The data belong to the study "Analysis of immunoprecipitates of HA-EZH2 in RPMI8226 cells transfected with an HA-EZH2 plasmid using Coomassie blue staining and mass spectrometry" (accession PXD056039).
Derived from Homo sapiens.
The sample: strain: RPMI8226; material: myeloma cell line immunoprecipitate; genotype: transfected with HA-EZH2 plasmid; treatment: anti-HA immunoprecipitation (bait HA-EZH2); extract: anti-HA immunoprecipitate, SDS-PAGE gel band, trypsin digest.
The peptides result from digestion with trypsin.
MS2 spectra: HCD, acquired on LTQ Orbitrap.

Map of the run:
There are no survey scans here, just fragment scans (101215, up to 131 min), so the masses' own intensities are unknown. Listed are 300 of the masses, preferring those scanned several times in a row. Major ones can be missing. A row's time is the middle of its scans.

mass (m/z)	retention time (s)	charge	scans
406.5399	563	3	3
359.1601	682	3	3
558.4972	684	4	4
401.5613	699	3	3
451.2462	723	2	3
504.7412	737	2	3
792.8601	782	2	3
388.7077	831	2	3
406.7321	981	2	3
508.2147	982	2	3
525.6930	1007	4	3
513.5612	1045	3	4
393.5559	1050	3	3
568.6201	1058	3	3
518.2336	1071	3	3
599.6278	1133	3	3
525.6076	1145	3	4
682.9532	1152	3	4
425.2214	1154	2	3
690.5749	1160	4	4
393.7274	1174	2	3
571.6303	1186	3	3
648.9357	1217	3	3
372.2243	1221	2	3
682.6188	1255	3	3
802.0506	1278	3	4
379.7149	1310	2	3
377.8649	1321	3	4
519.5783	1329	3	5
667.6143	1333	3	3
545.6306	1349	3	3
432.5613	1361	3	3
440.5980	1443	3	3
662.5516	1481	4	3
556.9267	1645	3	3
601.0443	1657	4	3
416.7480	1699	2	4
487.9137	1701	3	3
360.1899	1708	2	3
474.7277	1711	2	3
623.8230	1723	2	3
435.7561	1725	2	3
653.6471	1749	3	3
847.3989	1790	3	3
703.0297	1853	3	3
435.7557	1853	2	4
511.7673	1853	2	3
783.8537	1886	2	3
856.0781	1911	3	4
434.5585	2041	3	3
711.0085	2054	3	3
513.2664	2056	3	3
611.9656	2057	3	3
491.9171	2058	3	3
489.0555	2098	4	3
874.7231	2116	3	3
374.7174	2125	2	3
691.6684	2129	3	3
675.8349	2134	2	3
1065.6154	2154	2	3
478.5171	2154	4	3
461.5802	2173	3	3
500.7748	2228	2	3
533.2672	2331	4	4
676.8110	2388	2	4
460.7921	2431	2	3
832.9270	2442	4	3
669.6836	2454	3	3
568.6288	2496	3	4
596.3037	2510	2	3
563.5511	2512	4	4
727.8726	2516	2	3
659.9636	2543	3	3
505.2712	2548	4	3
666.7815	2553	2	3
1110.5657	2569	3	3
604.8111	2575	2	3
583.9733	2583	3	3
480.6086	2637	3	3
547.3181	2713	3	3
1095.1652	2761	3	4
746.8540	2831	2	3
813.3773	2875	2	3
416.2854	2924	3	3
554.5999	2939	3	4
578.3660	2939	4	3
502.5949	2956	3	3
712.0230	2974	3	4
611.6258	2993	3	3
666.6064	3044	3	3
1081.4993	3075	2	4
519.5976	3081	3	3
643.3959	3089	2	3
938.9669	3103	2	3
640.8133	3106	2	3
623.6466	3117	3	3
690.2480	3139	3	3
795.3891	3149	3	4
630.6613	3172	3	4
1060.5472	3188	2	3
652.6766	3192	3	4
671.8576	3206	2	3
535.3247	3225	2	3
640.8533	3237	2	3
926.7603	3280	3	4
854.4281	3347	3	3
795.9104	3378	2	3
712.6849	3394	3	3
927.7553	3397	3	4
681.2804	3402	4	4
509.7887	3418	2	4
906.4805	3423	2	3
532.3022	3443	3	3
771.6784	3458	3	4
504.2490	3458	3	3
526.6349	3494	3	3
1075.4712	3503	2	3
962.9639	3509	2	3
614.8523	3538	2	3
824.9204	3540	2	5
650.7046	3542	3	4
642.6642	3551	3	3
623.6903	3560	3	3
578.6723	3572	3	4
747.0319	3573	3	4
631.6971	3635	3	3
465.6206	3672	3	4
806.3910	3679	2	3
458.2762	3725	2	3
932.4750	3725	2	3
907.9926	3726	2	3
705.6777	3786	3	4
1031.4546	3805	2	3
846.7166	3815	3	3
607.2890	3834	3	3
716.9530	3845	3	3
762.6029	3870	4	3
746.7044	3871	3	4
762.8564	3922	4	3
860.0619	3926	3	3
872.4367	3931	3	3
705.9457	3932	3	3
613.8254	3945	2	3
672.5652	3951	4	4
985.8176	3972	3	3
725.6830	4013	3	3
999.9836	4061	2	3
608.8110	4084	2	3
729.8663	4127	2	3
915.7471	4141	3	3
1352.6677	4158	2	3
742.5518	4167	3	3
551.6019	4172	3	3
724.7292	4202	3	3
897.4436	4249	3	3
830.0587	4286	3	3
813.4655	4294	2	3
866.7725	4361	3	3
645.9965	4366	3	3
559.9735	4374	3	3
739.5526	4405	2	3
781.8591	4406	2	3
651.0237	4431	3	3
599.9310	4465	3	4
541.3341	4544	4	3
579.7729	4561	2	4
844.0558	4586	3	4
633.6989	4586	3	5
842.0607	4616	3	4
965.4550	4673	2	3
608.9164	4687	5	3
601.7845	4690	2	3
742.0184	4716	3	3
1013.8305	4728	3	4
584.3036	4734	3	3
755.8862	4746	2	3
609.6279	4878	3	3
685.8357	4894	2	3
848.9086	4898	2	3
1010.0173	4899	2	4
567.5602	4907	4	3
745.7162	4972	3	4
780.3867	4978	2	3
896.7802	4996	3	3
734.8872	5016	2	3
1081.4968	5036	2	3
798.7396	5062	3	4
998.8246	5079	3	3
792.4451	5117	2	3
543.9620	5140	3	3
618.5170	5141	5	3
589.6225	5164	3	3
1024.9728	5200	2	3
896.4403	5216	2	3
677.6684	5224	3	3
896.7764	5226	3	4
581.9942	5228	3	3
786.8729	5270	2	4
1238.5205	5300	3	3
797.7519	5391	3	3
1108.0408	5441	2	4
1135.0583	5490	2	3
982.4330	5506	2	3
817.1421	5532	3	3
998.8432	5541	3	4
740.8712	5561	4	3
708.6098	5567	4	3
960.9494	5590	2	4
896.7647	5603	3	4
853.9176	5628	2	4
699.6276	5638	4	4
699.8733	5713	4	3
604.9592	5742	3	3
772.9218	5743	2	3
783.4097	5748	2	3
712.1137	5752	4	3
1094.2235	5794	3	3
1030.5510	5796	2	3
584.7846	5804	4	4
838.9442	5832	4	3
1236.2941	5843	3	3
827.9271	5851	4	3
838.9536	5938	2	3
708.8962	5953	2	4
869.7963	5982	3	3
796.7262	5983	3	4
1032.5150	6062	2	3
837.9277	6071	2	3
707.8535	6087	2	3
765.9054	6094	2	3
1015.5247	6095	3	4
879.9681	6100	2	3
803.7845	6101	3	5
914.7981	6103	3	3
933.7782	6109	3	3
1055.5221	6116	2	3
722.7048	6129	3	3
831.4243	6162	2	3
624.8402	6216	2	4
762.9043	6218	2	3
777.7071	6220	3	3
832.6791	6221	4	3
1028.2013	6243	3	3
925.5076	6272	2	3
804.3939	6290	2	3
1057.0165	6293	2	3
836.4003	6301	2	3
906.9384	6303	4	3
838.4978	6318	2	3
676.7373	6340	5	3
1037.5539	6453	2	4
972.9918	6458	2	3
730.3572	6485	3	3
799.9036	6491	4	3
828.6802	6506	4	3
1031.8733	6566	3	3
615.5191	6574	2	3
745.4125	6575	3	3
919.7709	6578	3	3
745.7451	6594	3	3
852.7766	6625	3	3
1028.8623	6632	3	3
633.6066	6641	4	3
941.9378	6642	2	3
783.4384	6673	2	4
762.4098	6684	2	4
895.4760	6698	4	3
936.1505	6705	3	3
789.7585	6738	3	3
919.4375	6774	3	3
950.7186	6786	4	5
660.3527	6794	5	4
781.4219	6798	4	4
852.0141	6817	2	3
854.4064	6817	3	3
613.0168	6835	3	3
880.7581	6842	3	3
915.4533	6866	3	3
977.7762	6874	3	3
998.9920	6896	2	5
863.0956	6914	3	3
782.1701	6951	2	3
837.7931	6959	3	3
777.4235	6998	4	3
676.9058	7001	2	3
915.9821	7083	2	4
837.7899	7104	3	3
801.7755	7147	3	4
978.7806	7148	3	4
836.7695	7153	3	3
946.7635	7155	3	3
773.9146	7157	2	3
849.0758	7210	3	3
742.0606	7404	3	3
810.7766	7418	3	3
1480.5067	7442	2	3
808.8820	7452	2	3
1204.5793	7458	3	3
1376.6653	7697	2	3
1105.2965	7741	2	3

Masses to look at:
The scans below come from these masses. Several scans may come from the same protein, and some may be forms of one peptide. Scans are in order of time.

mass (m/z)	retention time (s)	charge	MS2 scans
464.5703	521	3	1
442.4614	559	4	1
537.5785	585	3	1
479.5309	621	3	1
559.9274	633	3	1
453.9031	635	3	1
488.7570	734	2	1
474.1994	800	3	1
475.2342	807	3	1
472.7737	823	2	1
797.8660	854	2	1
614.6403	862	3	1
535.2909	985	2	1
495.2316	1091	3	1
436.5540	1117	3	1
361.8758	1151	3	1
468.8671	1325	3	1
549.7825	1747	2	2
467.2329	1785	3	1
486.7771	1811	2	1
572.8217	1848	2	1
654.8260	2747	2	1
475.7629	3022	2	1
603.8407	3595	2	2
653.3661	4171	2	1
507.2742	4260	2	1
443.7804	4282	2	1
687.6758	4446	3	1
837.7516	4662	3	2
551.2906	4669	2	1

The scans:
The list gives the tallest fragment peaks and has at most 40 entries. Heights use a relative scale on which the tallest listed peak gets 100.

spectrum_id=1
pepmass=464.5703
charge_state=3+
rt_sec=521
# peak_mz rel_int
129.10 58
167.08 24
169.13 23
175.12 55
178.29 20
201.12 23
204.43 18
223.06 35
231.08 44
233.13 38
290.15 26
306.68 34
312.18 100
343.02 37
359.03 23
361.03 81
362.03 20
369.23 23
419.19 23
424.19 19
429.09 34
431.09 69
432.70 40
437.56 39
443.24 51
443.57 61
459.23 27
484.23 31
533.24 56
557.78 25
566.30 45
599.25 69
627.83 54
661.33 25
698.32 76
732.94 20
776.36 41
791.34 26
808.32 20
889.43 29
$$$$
Best candidate: M[+15.9949]INKIDKNEDR
Reliability: 0.99
Source protein: Mediator of RNA polymerase II transcription subunit 15 (MED15, Q96RN5)
Marked peaks: 443.57 [prec-CH4SO+++ M+1], 533.24 [y4], 175.12 [y1], 443.24 [prec-CH4SO+++], 566.30 [y9++], 776.36 [y6], 233.13 [a2], 889.43 [y7], 290.15 [y2], 557.78 [y9-NH3++], 661.33 [y5], 419.19 [y3]

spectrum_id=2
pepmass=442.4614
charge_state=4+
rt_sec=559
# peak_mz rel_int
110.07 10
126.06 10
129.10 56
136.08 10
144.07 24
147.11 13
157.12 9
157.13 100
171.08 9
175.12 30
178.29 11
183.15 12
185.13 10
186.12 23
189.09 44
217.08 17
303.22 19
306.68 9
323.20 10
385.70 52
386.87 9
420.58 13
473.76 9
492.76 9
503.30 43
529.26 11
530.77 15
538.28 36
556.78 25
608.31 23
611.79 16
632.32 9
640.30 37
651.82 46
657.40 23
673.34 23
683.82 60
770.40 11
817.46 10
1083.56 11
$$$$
Best candidate: AIDTSGM[+15.9949]EEQEKEKR
Reliability: 0.99
Source protein: Protein EFR3 homolog A (EFR3A, Q14156)
Marked peaks: 157.13 [a2], 683.82 [y11++], 651.82 [y11-CH4SO++], 640.30 [y10++], 538.28 [y8++], 175.12 [y1], 608.31 [y10-CH4SO++], 303.22 [y2], 611.79 [y9++], 529.26 [y8-H2O++], 185.13 [b2], 817.46 [y6], 473.76 [y7++]

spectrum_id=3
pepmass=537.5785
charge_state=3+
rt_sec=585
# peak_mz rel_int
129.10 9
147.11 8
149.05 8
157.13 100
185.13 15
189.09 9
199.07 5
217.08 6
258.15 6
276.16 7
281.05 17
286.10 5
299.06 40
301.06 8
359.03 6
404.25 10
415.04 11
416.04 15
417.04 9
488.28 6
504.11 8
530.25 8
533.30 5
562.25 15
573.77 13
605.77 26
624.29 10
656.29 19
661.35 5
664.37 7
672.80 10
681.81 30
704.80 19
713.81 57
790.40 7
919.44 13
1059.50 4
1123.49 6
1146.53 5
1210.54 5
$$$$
Relative to scan 2, the neutral mass is about 156.10 Da lighter. Shared peaks include scan 2's b2. Moved by the same mass, divided by the ion's charge: that scan's y2 to 147.11 (y1 here), y6 to 661.35 (y5 here), y10++ to 562.25 (y9++ here), y11++ to 605.77 (y10++ here).
Best candidate: AIDTSGM[+15.9949]EEQEKEK
Reliability: 0.99
Source protein: Protein EFR3 homolog A (EFR3A, Q14156)
Marked peaks: 157.13 [a2], 713.81 [y12++], 681.81 [y12-CH4SO++], 605.77 [y10++], 656.29 [y11++], 704.80 [y12-H2O++], 185.13 [b2], 562.25 [y9++], 919.44 [y7], 573.77 [y10-CH4SO++], 404.25 [y3], 624.29 [y11-CH4SO++], 189.09 [TS internal], 129.10 [y1-H2O], 530.25 [y9-CH4SO++], 147.11 [y1], 790.40 [y6], 276.16 [y2], 217.08 [DT internal], 258.15 [y2-H2O], 1123.49 [y9], 1210.54 [y10], 661.35 [y5], 1146.53 [y10-CH4SO], 199.07 [DT-H2O internal], 533.30 [y4], 1059.50 [y9-CH4SO]

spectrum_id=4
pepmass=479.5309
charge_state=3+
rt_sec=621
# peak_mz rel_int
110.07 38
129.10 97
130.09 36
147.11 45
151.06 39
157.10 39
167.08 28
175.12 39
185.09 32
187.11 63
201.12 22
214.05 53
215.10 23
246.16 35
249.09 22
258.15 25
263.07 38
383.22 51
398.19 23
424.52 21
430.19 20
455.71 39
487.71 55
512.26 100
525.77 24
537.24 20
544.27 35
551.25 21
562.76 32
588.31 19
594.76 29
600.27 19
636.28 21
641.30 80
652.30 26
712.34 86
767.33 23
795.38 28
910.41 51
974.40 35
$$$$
Best candidate: TM[+15.9949]DVDM[+15.9949]AEEHAR
Reliability: 0.99
Source protein: Melanoma-associated antigen D4 (MAGED4, Q96JG8)
Marked peaks: 512.26 [y4], 712.34 [y6], 641.30 [y5], 487.71 [y8++], 383.22 [y3], 910.41 [y8-CH4SO], 455.71 [y8-CH4SO++], 175.12 [y1], 110.07 [imm. H], 974.40 [y8], 246.16 [y2], 185.09 [b2-CH4SO], 562.76 [y10-CH4SO++], 594.76 [y10++], 795.38 [y7-CH4SO], 398.19 [y7-CH4SO++], 249.09 [b2], 537.24 [y9++], 430.19 [y7++]

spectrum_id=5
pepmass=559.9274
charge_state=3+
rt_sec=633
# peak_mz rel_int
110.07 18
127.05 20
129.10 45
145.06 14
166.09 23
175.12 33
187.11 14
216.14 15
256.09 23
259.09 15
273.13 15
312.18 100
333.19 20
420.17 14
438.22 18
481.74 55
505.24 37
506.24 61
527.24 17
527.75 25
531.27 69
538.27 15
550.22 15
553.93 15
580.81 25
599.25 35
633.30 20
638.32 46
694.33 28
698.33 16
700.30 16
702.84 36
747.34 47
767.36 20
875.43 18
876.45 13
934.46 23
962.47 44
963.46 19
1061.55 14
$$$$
Best candidate: GSEEDVVSKNQGDSAR
Reliability: 0.99
Source protein: ORC ubiquitin ligase 1 (OBI1, Q5W0B1)
Marked peaks: 531.27 [y10++], 481.74 [y9++], 747.34 [y7], 638.32 [y12++], 962.47 [y9], 505.24 [y5], 702.84 [y13++], 175.12 [y1], 694.33 [y13-NH3++], 580.81 [y11++], 256.09 [b3-H2O], 633.30 [y6], 333.19 [y3], 767.36 [y14++], 127.05 [b2-H2O], 438.22 [y8++], 875.43 [y8], 259.09 [EE internal], 216.14 [SK internal], 553.93 [prec-H2O+++], 145.06 [b2], 187.11 [VS internal], 1061.55 [y10]

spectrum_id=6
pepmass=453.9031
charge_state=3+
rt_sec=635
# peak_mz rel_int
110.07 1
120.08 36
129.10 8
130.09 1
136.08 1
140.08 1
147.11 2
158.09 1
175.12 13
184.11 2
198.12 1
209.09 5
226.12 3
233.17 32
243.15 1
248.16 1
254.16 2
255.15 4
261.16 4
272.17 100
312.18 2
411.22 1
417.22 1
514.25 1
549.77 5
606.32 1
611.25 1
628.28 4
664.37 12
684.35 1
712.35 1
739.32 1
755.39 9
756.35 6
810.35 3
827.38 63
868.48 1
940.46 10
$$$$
Best candidate: FIAQNQNRDPR via the M+1 peak
Reliability: 0.99
Source protein: Melanoma-associated antigen D4 (MAGED4, Q96JG8)
Marked peaks: 272.17 [y2], 120.08 [imm. F], 233.17 [a2], 175.12 [y1], 549.77 [y9++], 261.16 [b2], 255.15 [y2-NH3], 254.16 [y2-H2O], 158.09 [y1-NH3], 684.35 [b6-H2O], 606.32 [y10++], 243.15 [b2-H2O]

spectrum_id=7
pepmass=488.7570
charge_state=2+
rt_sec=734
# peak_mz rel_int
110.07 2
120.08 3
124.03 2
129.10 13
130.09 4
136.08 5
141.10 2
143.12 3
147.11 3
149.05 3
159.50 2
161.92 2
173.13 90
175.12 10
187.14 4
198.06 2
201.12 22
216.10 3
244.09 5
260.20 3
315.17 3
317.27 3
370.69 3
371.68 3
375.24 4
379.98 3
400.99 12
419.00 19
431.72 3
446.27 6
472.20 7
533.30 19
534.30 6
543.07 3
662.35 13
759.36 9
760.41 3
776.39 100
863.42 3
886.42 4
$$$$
Best candidate: TVNESASLR
Reliability: 0.99
Source protein: Insulin receptor (INSR, P06213)
Marked peaks: 776.39 [y7], 173.13 [a2], 201.12 [b2], 533.30 [y5], 662.35 [y6], 175.12 [y1], 759.36 [y7-NH3], 446.27 [y4], 244.09 [NE internal], 375.24 [y3], 216.10 [NE-CO internal], 315.17 [b3]

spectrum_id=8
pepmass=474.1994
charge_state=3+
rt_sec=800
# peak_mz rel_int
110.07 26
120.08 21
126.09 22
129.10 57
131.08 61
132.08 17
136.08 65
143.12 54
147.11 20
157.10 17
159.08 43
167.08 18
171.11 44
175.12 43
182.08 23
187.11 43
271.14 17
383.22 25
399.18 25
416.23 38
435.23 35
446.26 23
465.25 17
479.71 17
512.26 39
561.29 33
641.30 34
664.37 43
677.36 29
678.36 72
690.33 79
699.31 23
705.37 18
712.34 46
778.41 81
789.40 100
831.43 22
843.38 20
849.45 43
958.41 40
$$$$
Against scan 4, this peptide measures about 15.99 Da lighter. The peaks in common include scan 4's y1, y3, y4, y5 and y6. Moved by the same mass, divided by the ion's charge: scan 4's y8 to 958.41, y8++ to 479.71.
Best candidate: TM[+15.9949]DVDMAEEHAR
Reliability: 0.99
Source protein: Melanoma-associated antigen D4 (MAGED4, Q96JG8)
Marked peaks: 712.34 [y6], 175.12 [y1], 958.41 [y8], 512.26 [y4], 641.30 [y5], 110.07 [imm. H], 383.22 [y3], 843.38 [y7], 479.71 [y8++]

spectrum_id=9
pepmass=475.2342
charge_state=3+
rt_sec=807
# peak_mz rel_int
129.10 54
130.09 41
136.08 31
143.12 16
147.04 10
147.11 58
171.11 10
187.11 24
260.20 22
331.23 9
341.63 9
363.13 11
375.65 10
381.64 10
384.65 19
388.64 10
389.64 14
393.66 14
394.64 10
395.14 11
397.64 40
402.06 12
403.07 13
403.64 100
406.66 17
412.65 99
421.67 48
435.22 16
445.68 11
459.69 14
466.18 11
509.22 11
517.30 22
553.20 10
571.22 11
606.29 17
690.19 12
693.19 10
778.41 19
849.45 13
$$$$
Best candidate: SSKDM[+15.9949]ESHVFLK
Reliability: 0.90
Source protein: Mediator of RNA polymerase II transcription subunit 15 (MED15, Q96RN5)
Marked peaks: 147.11 [y1], 129.10 [y1-H2O], 130.09 [y1-NH3], 260.20 [y2], 459.69 [b8++], 509.22 [b9++]

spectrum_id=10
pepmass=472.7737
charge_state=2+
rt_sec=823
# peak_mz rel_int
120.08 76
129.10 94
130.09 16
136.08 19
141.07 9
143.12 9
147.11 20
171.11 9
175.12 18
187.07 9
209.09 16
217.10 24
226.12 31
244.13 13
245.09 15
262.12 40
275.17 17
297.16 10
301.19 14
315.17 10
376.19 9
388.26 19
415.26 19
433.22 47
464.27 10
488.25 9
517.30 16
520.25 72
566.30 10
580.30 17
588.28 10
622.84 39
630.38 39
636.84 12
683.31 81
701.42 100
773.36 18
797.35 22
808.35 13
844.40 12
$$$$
Best candidate: DKALELGAK
Reliability: 0.99
Source protein: DNA repair protein XRCC1 (XRCC1, P18887)
Marked peaks: 701.42 [y7], 129.10 [y1-H2O], 630.38 [y6], 226.12 [b2-H2O], 147.11 [y1], 388.26 [y4], 415.26 [y8++], 275.17 [y3], 517.30 [y5], 130.09 [y1-NH3], 244.13 [b2], 297.16 [b3-H2O], 315.17 [b3], 464.27 [prec-NH3++]
Likely co-fragmented peptide: FNYSGSGGR (2+, m/z 472.72): 175.12 [y1], 262.12 [b2], 376.19 [y4], 433.22 [y5], 520.25 [y6], 683.31 [y7], 797.35 [y8]

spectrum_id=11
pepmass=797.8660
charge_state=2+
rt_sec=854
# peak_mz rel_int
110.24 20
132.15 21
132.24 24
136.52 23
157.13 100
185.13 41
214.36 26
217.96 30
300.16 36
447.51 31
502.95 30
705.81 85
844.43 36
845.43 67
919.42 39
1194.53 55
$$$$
Compared with scan 3, the neutral mass is about 16.00 Da lighter. Recurring here: that scan's b2 and y7. Moved by the same mass, divided by the ion's charge: that scan's y10 to 1194.53, y12++ to 705.81.
Best candidate: AIDTSGMEEQEKEK
Reliability: 0.90
Source protein: Protein EFR3 homolog A (EFR3A, Q14156)
Marked peaks: 157.13 [a2], 705.81 [y12++], 1194.53 [y10], 185.13 [b2], 919.42 [y7], 300.16 [b3]

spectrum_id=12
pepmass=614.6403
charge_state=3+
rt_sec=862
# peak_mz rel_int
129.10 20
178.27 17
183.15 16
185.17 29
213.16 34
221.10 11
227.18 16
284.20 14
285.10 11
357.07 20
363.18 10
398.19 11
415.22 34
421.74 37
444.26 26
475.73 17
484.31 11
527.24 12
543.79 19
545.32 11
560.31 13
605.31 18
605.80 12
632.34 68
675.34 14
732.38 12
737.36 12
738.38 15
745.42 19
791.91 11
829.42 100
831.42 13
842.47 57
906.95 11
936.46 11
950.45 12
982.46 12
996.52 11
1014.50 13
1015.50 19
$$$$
Best candidate: M[+15.9949]HIEKDETPLSTPTAR
Reliability: 0.90
Source protein: Dachshund homolog 1 (DACH1, Q9UI36)
Marked peaks: 632.34 [y6], 842.47 [y8], 421.74 [y8++], 444.26 [y4], 745.42 [y7], 605.80 [b10++], 527.24 [b4], 285.10 [b2], 221.10 [b2-CH4SO], 398.19 [b3]

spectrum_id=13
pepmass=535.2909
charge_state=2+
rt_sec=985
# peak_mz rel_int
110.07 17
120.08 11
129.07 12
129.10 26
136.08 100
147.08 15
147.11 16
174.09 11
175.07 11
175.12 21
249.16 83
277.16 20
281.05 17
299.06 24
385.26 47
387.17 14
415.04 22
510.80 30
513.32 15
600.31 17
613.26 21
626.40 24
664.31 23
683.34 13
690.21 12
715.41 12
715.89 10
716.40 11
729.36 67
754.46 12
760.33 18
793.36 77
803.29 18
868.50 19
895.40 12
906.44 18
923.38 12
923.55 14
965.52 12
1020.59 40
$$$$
Best candidate: NSNQLQPIR
Reliability: 0.99
Source protein: Flap endonuclease GEN homolog 1 (GEN1, Q17RS7)
Marked peaks: 385.26 [y3], 626.40 [y5], 175.12 [y1], 868.50 [y7], 513.32 [y4], 754.46 [y6], 174.09 [a2]

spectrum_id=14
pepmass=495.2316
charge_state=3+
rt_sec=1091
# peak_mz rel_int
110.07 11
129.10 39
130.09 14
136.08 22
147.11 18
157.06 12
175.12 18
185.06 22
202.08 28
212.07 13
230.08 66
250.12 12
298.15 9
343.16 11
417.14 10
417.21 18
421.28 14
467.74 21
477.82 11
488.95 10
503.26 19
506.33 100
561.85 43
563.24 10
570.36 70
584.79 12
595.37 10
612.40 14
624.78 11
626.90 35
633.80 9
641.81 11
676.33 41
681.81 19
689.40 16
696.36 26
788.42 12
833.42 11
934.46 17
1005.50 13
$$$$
Best candidate: SNNYATHYAESVK
Reliability: 0.99
Marked peaks: 129.10 [y1-H2O], 202.08 [b2], 696.36 [y6], 185.06 [b2-NH3], 136.08 [imm. Y], 467.74 [y8++], 503.26 [y9++], 417.21 [y7++], 147.11 [y1], 934.46 [y8], 130.09 [y1-NH3], 1005.50 [y9], 584.79 [y10++], 641.81 [y11++], 833.42 [y7], 110.07 [imm. H]

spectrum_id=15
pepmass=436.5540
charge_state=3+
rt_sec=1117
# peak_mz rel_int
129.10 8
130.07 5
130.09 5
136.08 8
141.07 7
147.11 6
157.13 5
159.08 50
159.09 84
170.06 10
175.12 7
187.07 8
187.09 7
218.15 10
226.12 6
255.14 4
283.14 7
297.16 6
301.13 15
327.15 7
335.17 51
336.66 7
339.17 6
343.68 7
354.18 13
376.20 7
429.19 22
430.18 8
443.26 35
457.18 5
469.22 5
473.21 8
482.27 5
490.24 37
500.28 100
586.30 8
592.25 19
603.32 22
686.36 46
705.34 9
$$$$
Best candidate: YHQYILNSNR
Reliability: 0.99
Source protein: Melanoma-associated antigen D4 (MAGED4, Q96JG8)
Marked peaks: 490.24 [y4], 429.19 [b3], 603.32 [y5], 592.25 [b4], 301.13 [b2], 705.34 [b5], 586.30 [y5-NH3], 473.21 [y4-NH3], 136.08 [imm. Y], 175.12 [y1], 376.20 [y3]

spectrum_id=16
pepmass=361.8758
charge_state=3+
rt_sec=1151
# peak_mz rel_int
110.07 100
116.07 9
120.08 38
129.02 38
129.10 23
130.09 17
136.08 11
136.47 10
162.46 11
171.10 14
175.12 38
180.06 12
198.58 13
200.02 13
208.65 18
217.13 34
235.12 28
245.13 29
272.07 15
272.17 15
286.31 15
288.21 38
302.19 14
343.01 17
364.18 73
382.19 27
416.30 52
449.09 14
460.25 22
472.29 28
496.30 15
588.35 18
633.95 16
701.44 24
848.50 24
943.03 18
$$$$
Best candidate: HPFLGDLRK via the M+1 peak
Reliability: 0.98
Source protein: Melanoma-associated antigen D4 (MAGED4, Q96JG8)
Marked peaks: 110.07 [imm. H], 364.18 [b3-H2O], 416.30 [y3], 120.08 [imm. F], 217.13 [PF-CO internal], 245.13 [PF internal], 235.12 [b2], 382.19 [b3], 701.44 [y6], 848.50 [y7], 129.10 [y1-H2O], 588.35 [y5], 208.65 [y3++], 130.09 [y1-NH3]

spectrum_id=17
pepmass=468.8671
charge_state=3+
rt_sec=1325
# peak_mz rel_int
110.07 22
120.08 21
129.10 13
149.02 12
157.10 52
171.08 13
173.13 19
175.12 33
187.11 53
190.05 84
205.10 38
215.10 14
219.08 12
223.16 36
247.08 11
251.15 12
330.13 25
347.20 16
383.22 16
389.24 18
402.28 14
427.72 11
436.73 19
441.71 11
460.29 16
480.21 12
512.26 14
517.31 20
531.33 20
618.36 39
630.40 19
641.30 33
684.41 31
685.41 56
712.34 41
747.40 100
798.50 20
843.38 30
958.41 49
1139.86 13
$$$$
Against scan 8, this peptide measures about 16.00 Da lighter. The peaks in common include scan 8's y1, y3, y4, y5, y6, y7 and y8.
Best candidate: TMDVDMAEEHAR
Reliability: 0.99
Source protein: Melanoma-associated antigen D4 (MAGED4, Q96JG8)
Marked peaks: 958.41 [y8], 712.34 [y6], 205.10 [a2], 175.12 [y1], 641.30 [y5], 843.38 [y7], 330.13 [DVD internal], 110.07 [imm. H], 383.22 [y3], 512.26 [y4]

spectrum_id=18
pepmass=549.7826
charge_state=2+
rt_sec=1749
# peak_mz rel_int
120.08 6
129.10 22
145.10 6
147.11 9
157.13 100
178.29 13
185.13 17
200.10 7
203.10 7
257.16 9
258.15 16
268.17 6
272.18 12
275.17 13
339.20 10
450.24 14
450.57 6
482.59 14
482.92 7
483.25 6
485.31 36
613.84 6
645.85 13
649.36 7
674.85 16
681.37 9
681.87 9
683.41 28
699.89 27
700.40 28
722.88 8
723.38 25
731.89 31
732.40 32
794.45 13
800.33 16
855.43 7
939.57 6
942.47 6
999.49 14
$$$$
Best candidate: VGSGGFGQVYK
Reliability: 0.90
Source protein: Receptor-interacting serine/threonine-protein kinase 4 (RIPK4, P57078)
Marked peaks: 129.10 [a2], 999.49 [y10], 147.11 [y1], 855.43 [y8], 942.47 [y9], 120.08 [imm. F]

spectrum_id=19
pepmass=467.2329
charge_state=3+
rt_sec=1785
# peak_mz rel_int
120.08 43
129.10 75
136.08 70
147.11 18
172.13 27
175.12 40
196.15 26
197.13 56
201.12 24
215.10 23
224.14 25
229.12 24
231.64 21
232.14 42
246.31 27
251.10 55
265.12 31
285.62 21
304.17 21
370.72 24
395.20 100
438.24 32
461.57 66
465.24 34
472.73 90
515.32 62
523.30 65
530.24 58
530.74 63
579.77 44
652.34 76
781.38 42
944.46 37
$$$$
Best candidate: QLVDYEEKYGR
Reliability: 0.99
Source protein: Vacuolar protein sorting-associated protein 53 homolog (VPS53, Q5VIR6)
Marked peaks: 395.20 [y3], 472.73 [y7++], 652.34 [y5], 136.08 [imm. Y], 523.30 [y4], 530.74 [y8++ M+1], 530.24 [y8++], 579.77 [y9++], 781.38 [y6], 232.14 [y2], 175.12 [y1], 944.46 [y7], 438.24 [b4-H2O], 224.14 [b2-H2O], 215.10 [VD internal]

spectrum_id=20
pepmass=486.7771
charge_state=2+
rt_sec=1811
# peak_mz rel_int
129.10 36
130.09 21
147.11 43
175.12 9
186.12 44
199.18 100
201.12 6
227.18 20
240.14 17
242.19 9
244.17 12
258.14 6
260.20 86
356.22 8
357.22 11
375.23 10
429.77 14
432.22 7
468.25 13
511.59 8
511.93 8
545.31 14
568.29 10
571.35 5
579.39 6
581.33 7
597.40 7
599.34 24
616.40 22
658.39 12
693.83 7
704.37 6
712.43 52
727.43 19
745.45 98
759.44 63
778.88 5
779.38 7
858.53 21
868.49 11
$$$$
Best candidate: NVTLLQER
Reliability: 0.98
Source protein: Melanoma-associated antigen D4 (MAGED4, Q96JG8)
Marked peaks: 759.44 [y6], 186.12 [a2], 545.31 [y4], 658.39 [y5], 175.12 [y1], 432.22 [y3]
Likely co-fragmented peptide: LIEKLDIK (2+, m/z 486.31): 147.11 [y1], 227.18 [b2], 260.20 [y2], 356.22 [b3], 375.23 [y3], 597.40 [b5], 616.40 [y5], 712.43 [b6], 745.45 [y6], 858.53 [y7]

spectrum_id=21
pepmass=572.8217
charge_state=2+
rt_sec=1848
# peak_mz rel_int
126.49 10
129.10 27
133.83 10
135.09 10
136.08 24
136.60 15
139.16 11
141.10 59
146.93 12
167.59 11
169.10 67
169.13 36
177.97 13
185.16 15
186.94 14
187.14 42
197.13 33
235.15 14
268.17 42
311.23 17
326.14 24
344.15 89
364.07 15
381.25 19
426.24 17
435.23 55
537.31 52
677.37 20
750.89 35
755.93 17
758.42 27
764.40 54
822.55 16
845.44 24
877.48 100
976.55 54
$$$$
Best candidate: APVLSIDPPVH
Reliability: 0.99
Source protein: Enhancer of mRNA-decapping protein 3 (EDC3, Q96F86)
Marked peaks: 877.48 [y8], 169.10 [b2], 141.10 [a2], 764.40 [y7], 976.55 [y9], 537.31 [y10++], 268.17 [b3], 169.13 [PV-CO internal], 197.13 [PV internal], 381.25 [b4]

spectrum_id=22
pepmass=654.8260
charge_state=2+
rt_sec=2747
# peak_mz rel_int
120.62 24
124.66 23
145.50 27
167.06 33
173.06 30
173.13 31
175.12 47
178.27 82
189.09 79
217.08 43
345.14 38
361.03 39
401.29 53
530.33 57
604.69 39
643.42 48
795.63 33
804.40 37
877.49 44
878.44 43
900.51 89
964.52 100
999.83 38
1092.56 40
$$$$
Best candidate: SEQSSM[+15.9949]LELLR
Reliability: 0.99
Source protein: Vacuolar protein sorting-associated protein 53 homolog (VPS53, Q5VIR6)
Marked peaks: 964.52 [y8], 189.09 [a2], 530.33 [y4], 401.29 [y3], 643.42 [y5], 175.12 [y1], 877.49 [y7], 217.08 [b2], 345.14 [b3]

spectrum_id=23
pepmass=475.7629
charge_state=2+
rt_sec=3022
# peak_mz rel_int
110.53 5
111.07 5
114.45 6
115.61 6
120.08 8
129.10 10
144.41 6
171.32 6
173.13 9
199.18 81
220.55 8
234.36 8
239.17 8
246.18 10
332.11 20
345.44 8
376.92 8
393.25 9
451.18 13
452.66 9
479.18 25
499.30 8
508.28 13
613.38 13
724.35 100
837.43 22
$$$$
Best candidate: LITDDFVK
Reliability: 0.99
Source protein: Melanoma-associated antigen D4 (MAGED4, Q96JG8)
Marked peaks: 724.35 [y6], 199.18 [a2], 479.18 [TDDF internal], 837.43 [y7], 332.11 [TDD internal], 508.28 [y4], 129.10 [y1-H2O], 246.18 [y2], 393.25 [y3], 120.08 [imm. F]

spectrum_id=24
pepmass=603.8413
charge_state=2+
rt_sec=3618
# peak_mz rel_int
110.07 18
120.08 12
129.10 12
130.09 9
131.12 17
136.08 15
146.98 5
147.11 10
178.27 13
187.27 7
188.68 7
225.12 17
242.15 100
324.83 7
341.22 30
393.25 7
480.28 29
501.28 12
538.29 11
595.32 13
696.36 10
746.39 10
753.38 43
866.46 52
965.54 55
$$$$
Best candidate: LQVLGTN[+0.9840]SFVK
Reliability: 0.99
Source protein: Protein EFR3 homolog A (EFR3A, Q14156)
Marked peaks: 242.15 [b2], 965.54 [y9], 866.46 [y8], 753.38 [y7], 341.22 [b3], 480.28 [y4], 225.12 [b2-NH3], 595.32 [y5], 120.08 [imm. F], 129.10 [y1-H2O], 538.29 [y10-H2O++], 147.11 [y1], 696.36 [y6], 130.09 [y1-NH3], 393.25 [y3]

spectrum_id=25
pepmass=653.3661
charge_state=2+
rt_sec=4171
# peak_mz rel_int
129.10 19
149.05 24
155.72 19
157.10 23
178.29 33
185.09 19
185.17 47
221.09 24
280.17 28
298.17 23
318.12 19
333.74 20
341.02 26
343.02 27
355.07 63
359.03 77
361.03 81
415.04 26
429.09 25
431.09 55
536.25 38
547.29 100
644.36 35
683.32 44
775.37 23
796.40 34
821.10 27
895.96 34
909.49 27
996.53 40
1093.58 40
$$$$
Best candidate: IVPSLLFNM[+15.9949]QK
Reliability: 0.99
Source protein: Protein EFR3 homolog A (EFR3A, Q14156)
Marked peaks: 547.29 [y9++], 185.17 [a2], 683.32 [y5], 1093.58 [y9], 996.53 [y8], 536.25 [y4], 644.36 [prec-H2O++], 796.40 [y6], 909.49 [y7], 129.10 [y1-H2O]

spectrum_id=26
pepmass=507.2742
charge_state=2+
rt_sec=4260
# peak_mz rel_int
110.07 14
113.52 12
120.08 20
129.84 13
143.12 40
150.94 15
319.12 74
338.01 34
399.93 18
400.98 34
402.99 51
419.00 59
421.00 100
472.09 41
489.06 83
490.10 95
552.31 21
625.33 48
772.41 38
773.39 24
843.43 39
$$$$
Best candidate: GLAFSSYLR
Reliability: 0.90
Source protein: E3 ubiquitin-protein ligase RFWD3 (RFWD3, Q6PCD5)
Marked peaks: 625.33 [y5], 143.12 [a2], 843.43 [y7], 772.41 [y6], 120.08 [imm. F]

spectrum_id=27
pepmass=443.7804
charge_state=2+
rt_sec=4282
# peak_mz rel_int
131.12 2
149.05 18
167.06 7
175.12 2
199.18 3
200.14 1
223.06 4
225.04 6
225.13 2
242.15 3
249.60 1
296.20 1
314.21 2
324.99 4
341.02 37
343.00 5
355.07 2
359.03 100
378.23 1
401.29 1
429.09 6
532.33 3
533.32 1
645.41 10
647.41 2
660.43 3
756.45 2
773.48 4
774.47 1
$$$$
Best candidate: IQIMLLR
Reliability: 0.90
Source protein: Protein EFR3 homolog A (EFR3A, Q14156)
Marked peaks: 645.41 [y5], 773.48 [y6], 532.33 [y4], 242.15 [b2], 756.45 [y6-NH3], 225.13 [b2-NH3], 175.12 [y1], 401.29 [y3]

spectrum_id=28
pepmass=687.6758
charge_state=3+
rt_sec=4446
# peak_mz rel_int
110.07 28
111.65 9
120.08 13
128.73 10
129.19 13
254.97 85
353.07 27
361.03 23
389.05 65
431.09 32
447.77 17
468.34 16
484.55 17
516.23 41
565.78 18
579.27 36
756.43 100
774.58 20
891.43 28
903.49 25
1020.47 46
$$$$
Best candidate: DVIREYDEHFPEIIER via the M+1 peak
Reliability: 0.90
Source protein: Melanoma-associated antigen D4 (MAGED4, Q96JG8)
Marked peaks: 756.43 [y6], 1020.47 [b8], 579.27 [b9++], 110.07 [imm. H], 891.43 [b7], 903.49 [y7], 120.08 [imm. F]

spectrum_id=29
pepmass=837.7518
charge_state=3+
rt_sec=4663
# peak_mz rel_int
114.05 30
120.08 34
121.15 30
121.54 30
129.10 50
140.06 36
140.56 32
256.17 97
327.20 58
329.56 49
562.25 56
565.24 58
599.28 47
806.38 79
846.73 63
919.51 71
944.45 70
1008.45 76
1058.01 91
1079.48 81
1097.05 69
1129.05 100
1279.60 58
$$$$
Best candidate: AALAATLEEYKATVASDQIEM[+15.9949]NR
Reliability: 0.90
Source protein: Cytospin-A (SPECC1L, Q69YQ0)
Marked peaks: 256.17 [b3], 1079.48 [y9], 806.38 [y6], 1008.45 [y8], 944.45 [y8-CH4SO], 1279.60 [y11], 565.24 [y4], 327.20 [b4]

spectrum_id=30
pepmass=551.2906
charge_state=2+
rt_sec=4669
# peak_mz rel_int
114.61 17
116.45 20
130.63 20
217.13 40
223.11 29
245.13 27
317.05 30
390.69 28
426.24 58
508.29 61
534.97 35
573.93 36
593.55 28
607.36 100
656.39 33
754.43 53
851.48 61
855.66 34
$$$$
Best candidate: YSPFVVSFR
Reliability: 0.99
Source protein: Inositol-trisphosphate 3-kinase C (ITPKC, Q96DU7)
Marked peaks: 607.36 [y5], 851.48 [y7], 508.29 [y4], 426.24 [y7++], 754.43 [y6], 217.13 [PF-CO internal], 223.11 [a2], 245.13 [PF internal]

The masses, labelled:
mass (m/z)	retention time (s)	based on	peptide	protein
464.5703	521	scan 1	M[+15.9949]INKIDKNEDR	MED15
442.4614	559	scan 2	AIDTSGM[+15.9949]EEQEKEKR	EFR3A
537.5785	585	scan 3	AIDTSGM[+15.9949]EEQEKEK	EFR3A
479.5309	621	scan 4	TM[+15.9949]DVDM[+15.9949]AEEHAR	MAGED4
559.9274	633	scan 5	GSEEDVVSKNQGDSAR	OBI1
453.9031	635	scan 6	FIAQNQNRDPR via the M+1 peak	MAGED4
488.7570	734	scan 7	TVNESASLR	INSR
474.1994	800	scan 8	TM[+15.9949]DVDMAEEHAR	MAGED4
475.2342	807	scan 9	SSKDM[+15.9949]ESHVFLK	MED15
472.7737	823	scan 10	DKALELGAK	XRCC1
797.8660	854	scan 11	AIDTSGMEEQEKEK	EFR3A
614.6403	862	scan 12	M[+15.9949]HIEKDETPLSTPTAR	DACH1
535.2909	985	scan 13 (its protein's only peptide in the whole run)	NSNQLQPIR	GEN1 (rests on one peptide)
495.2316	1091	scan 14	SNNYATHYAESVK	-
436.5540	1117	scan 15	YHQYILNSNR	MAGED4
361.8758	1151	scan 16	HPFLGDLRK via the M+1 peak	MAGED4
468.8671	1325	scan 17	TMDVDMAEEHAR	MAGED4
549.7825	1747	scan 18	VGSGGFGQVYK	RIPK4
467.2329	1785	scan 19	QLVDYEEKYGR	VPS53
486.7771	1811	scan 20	NVTLLQER	MAGED4
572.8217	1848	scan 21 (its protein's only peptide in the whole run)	APVLSIDPPVH	EDC3 (rests on one peptide)
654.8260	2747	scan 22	SEQSSM[+15.9949]LELLR	VPS53
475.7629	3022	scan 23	LITDDFVK	MAGED4
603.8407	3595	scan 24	LQVLGTN[+0.9840]SFVK	EFR3A
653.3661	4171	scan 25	IVPSLLFNM[+15.9949]QK	EFR3A
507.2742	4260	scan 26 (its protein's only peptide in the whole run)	GLAFSSYLR	RFWD3 (rests on one peptide)
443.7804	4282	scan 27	IQIMLLR	EFR3A
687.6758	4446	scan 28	DVIREYDEHFPEIIER via the M+1 peak	MAGED4
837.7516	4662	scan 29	AALAATLEEYKATVASDQIEM[+15.9949]NR	SPECC1L
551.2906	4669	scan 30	YSPFVVSFR	ITPKC

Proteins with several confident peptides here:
- Scans 1 and 9: 2 peptides of Mediator of RNA polymerase II transcription subunit 15 (MED15, Q96RN5). These scans cover residues 37-48 and 549-559 of its 788 residues.
- Scans 2, 3, 11, 24, 25 and 27: 5 peptides of Protein EFR3 homolog A (EFR3A, Q14156). These scans cover residues 115-125, 197-207, 432-438 and 734-748 of its 821 residues.
- Scans 4, 6, 8, 15, 16, 17, 20, 23 and 28: 7 peptides of Melanoma-associated antigen D4 (MAGED4, Q96JG8). These scans cover residues 409-416, 442-457, 539-555, 592-602, 618-629 and 680-689 of its 741 residues.
- Scans 19 and 22: 2 peptides of Vacuolar protein sorting-associated protein 53 homolog (VPS53, Q5VIR6). These scans cover residues 294-304 and 781-791 of its 832 residues.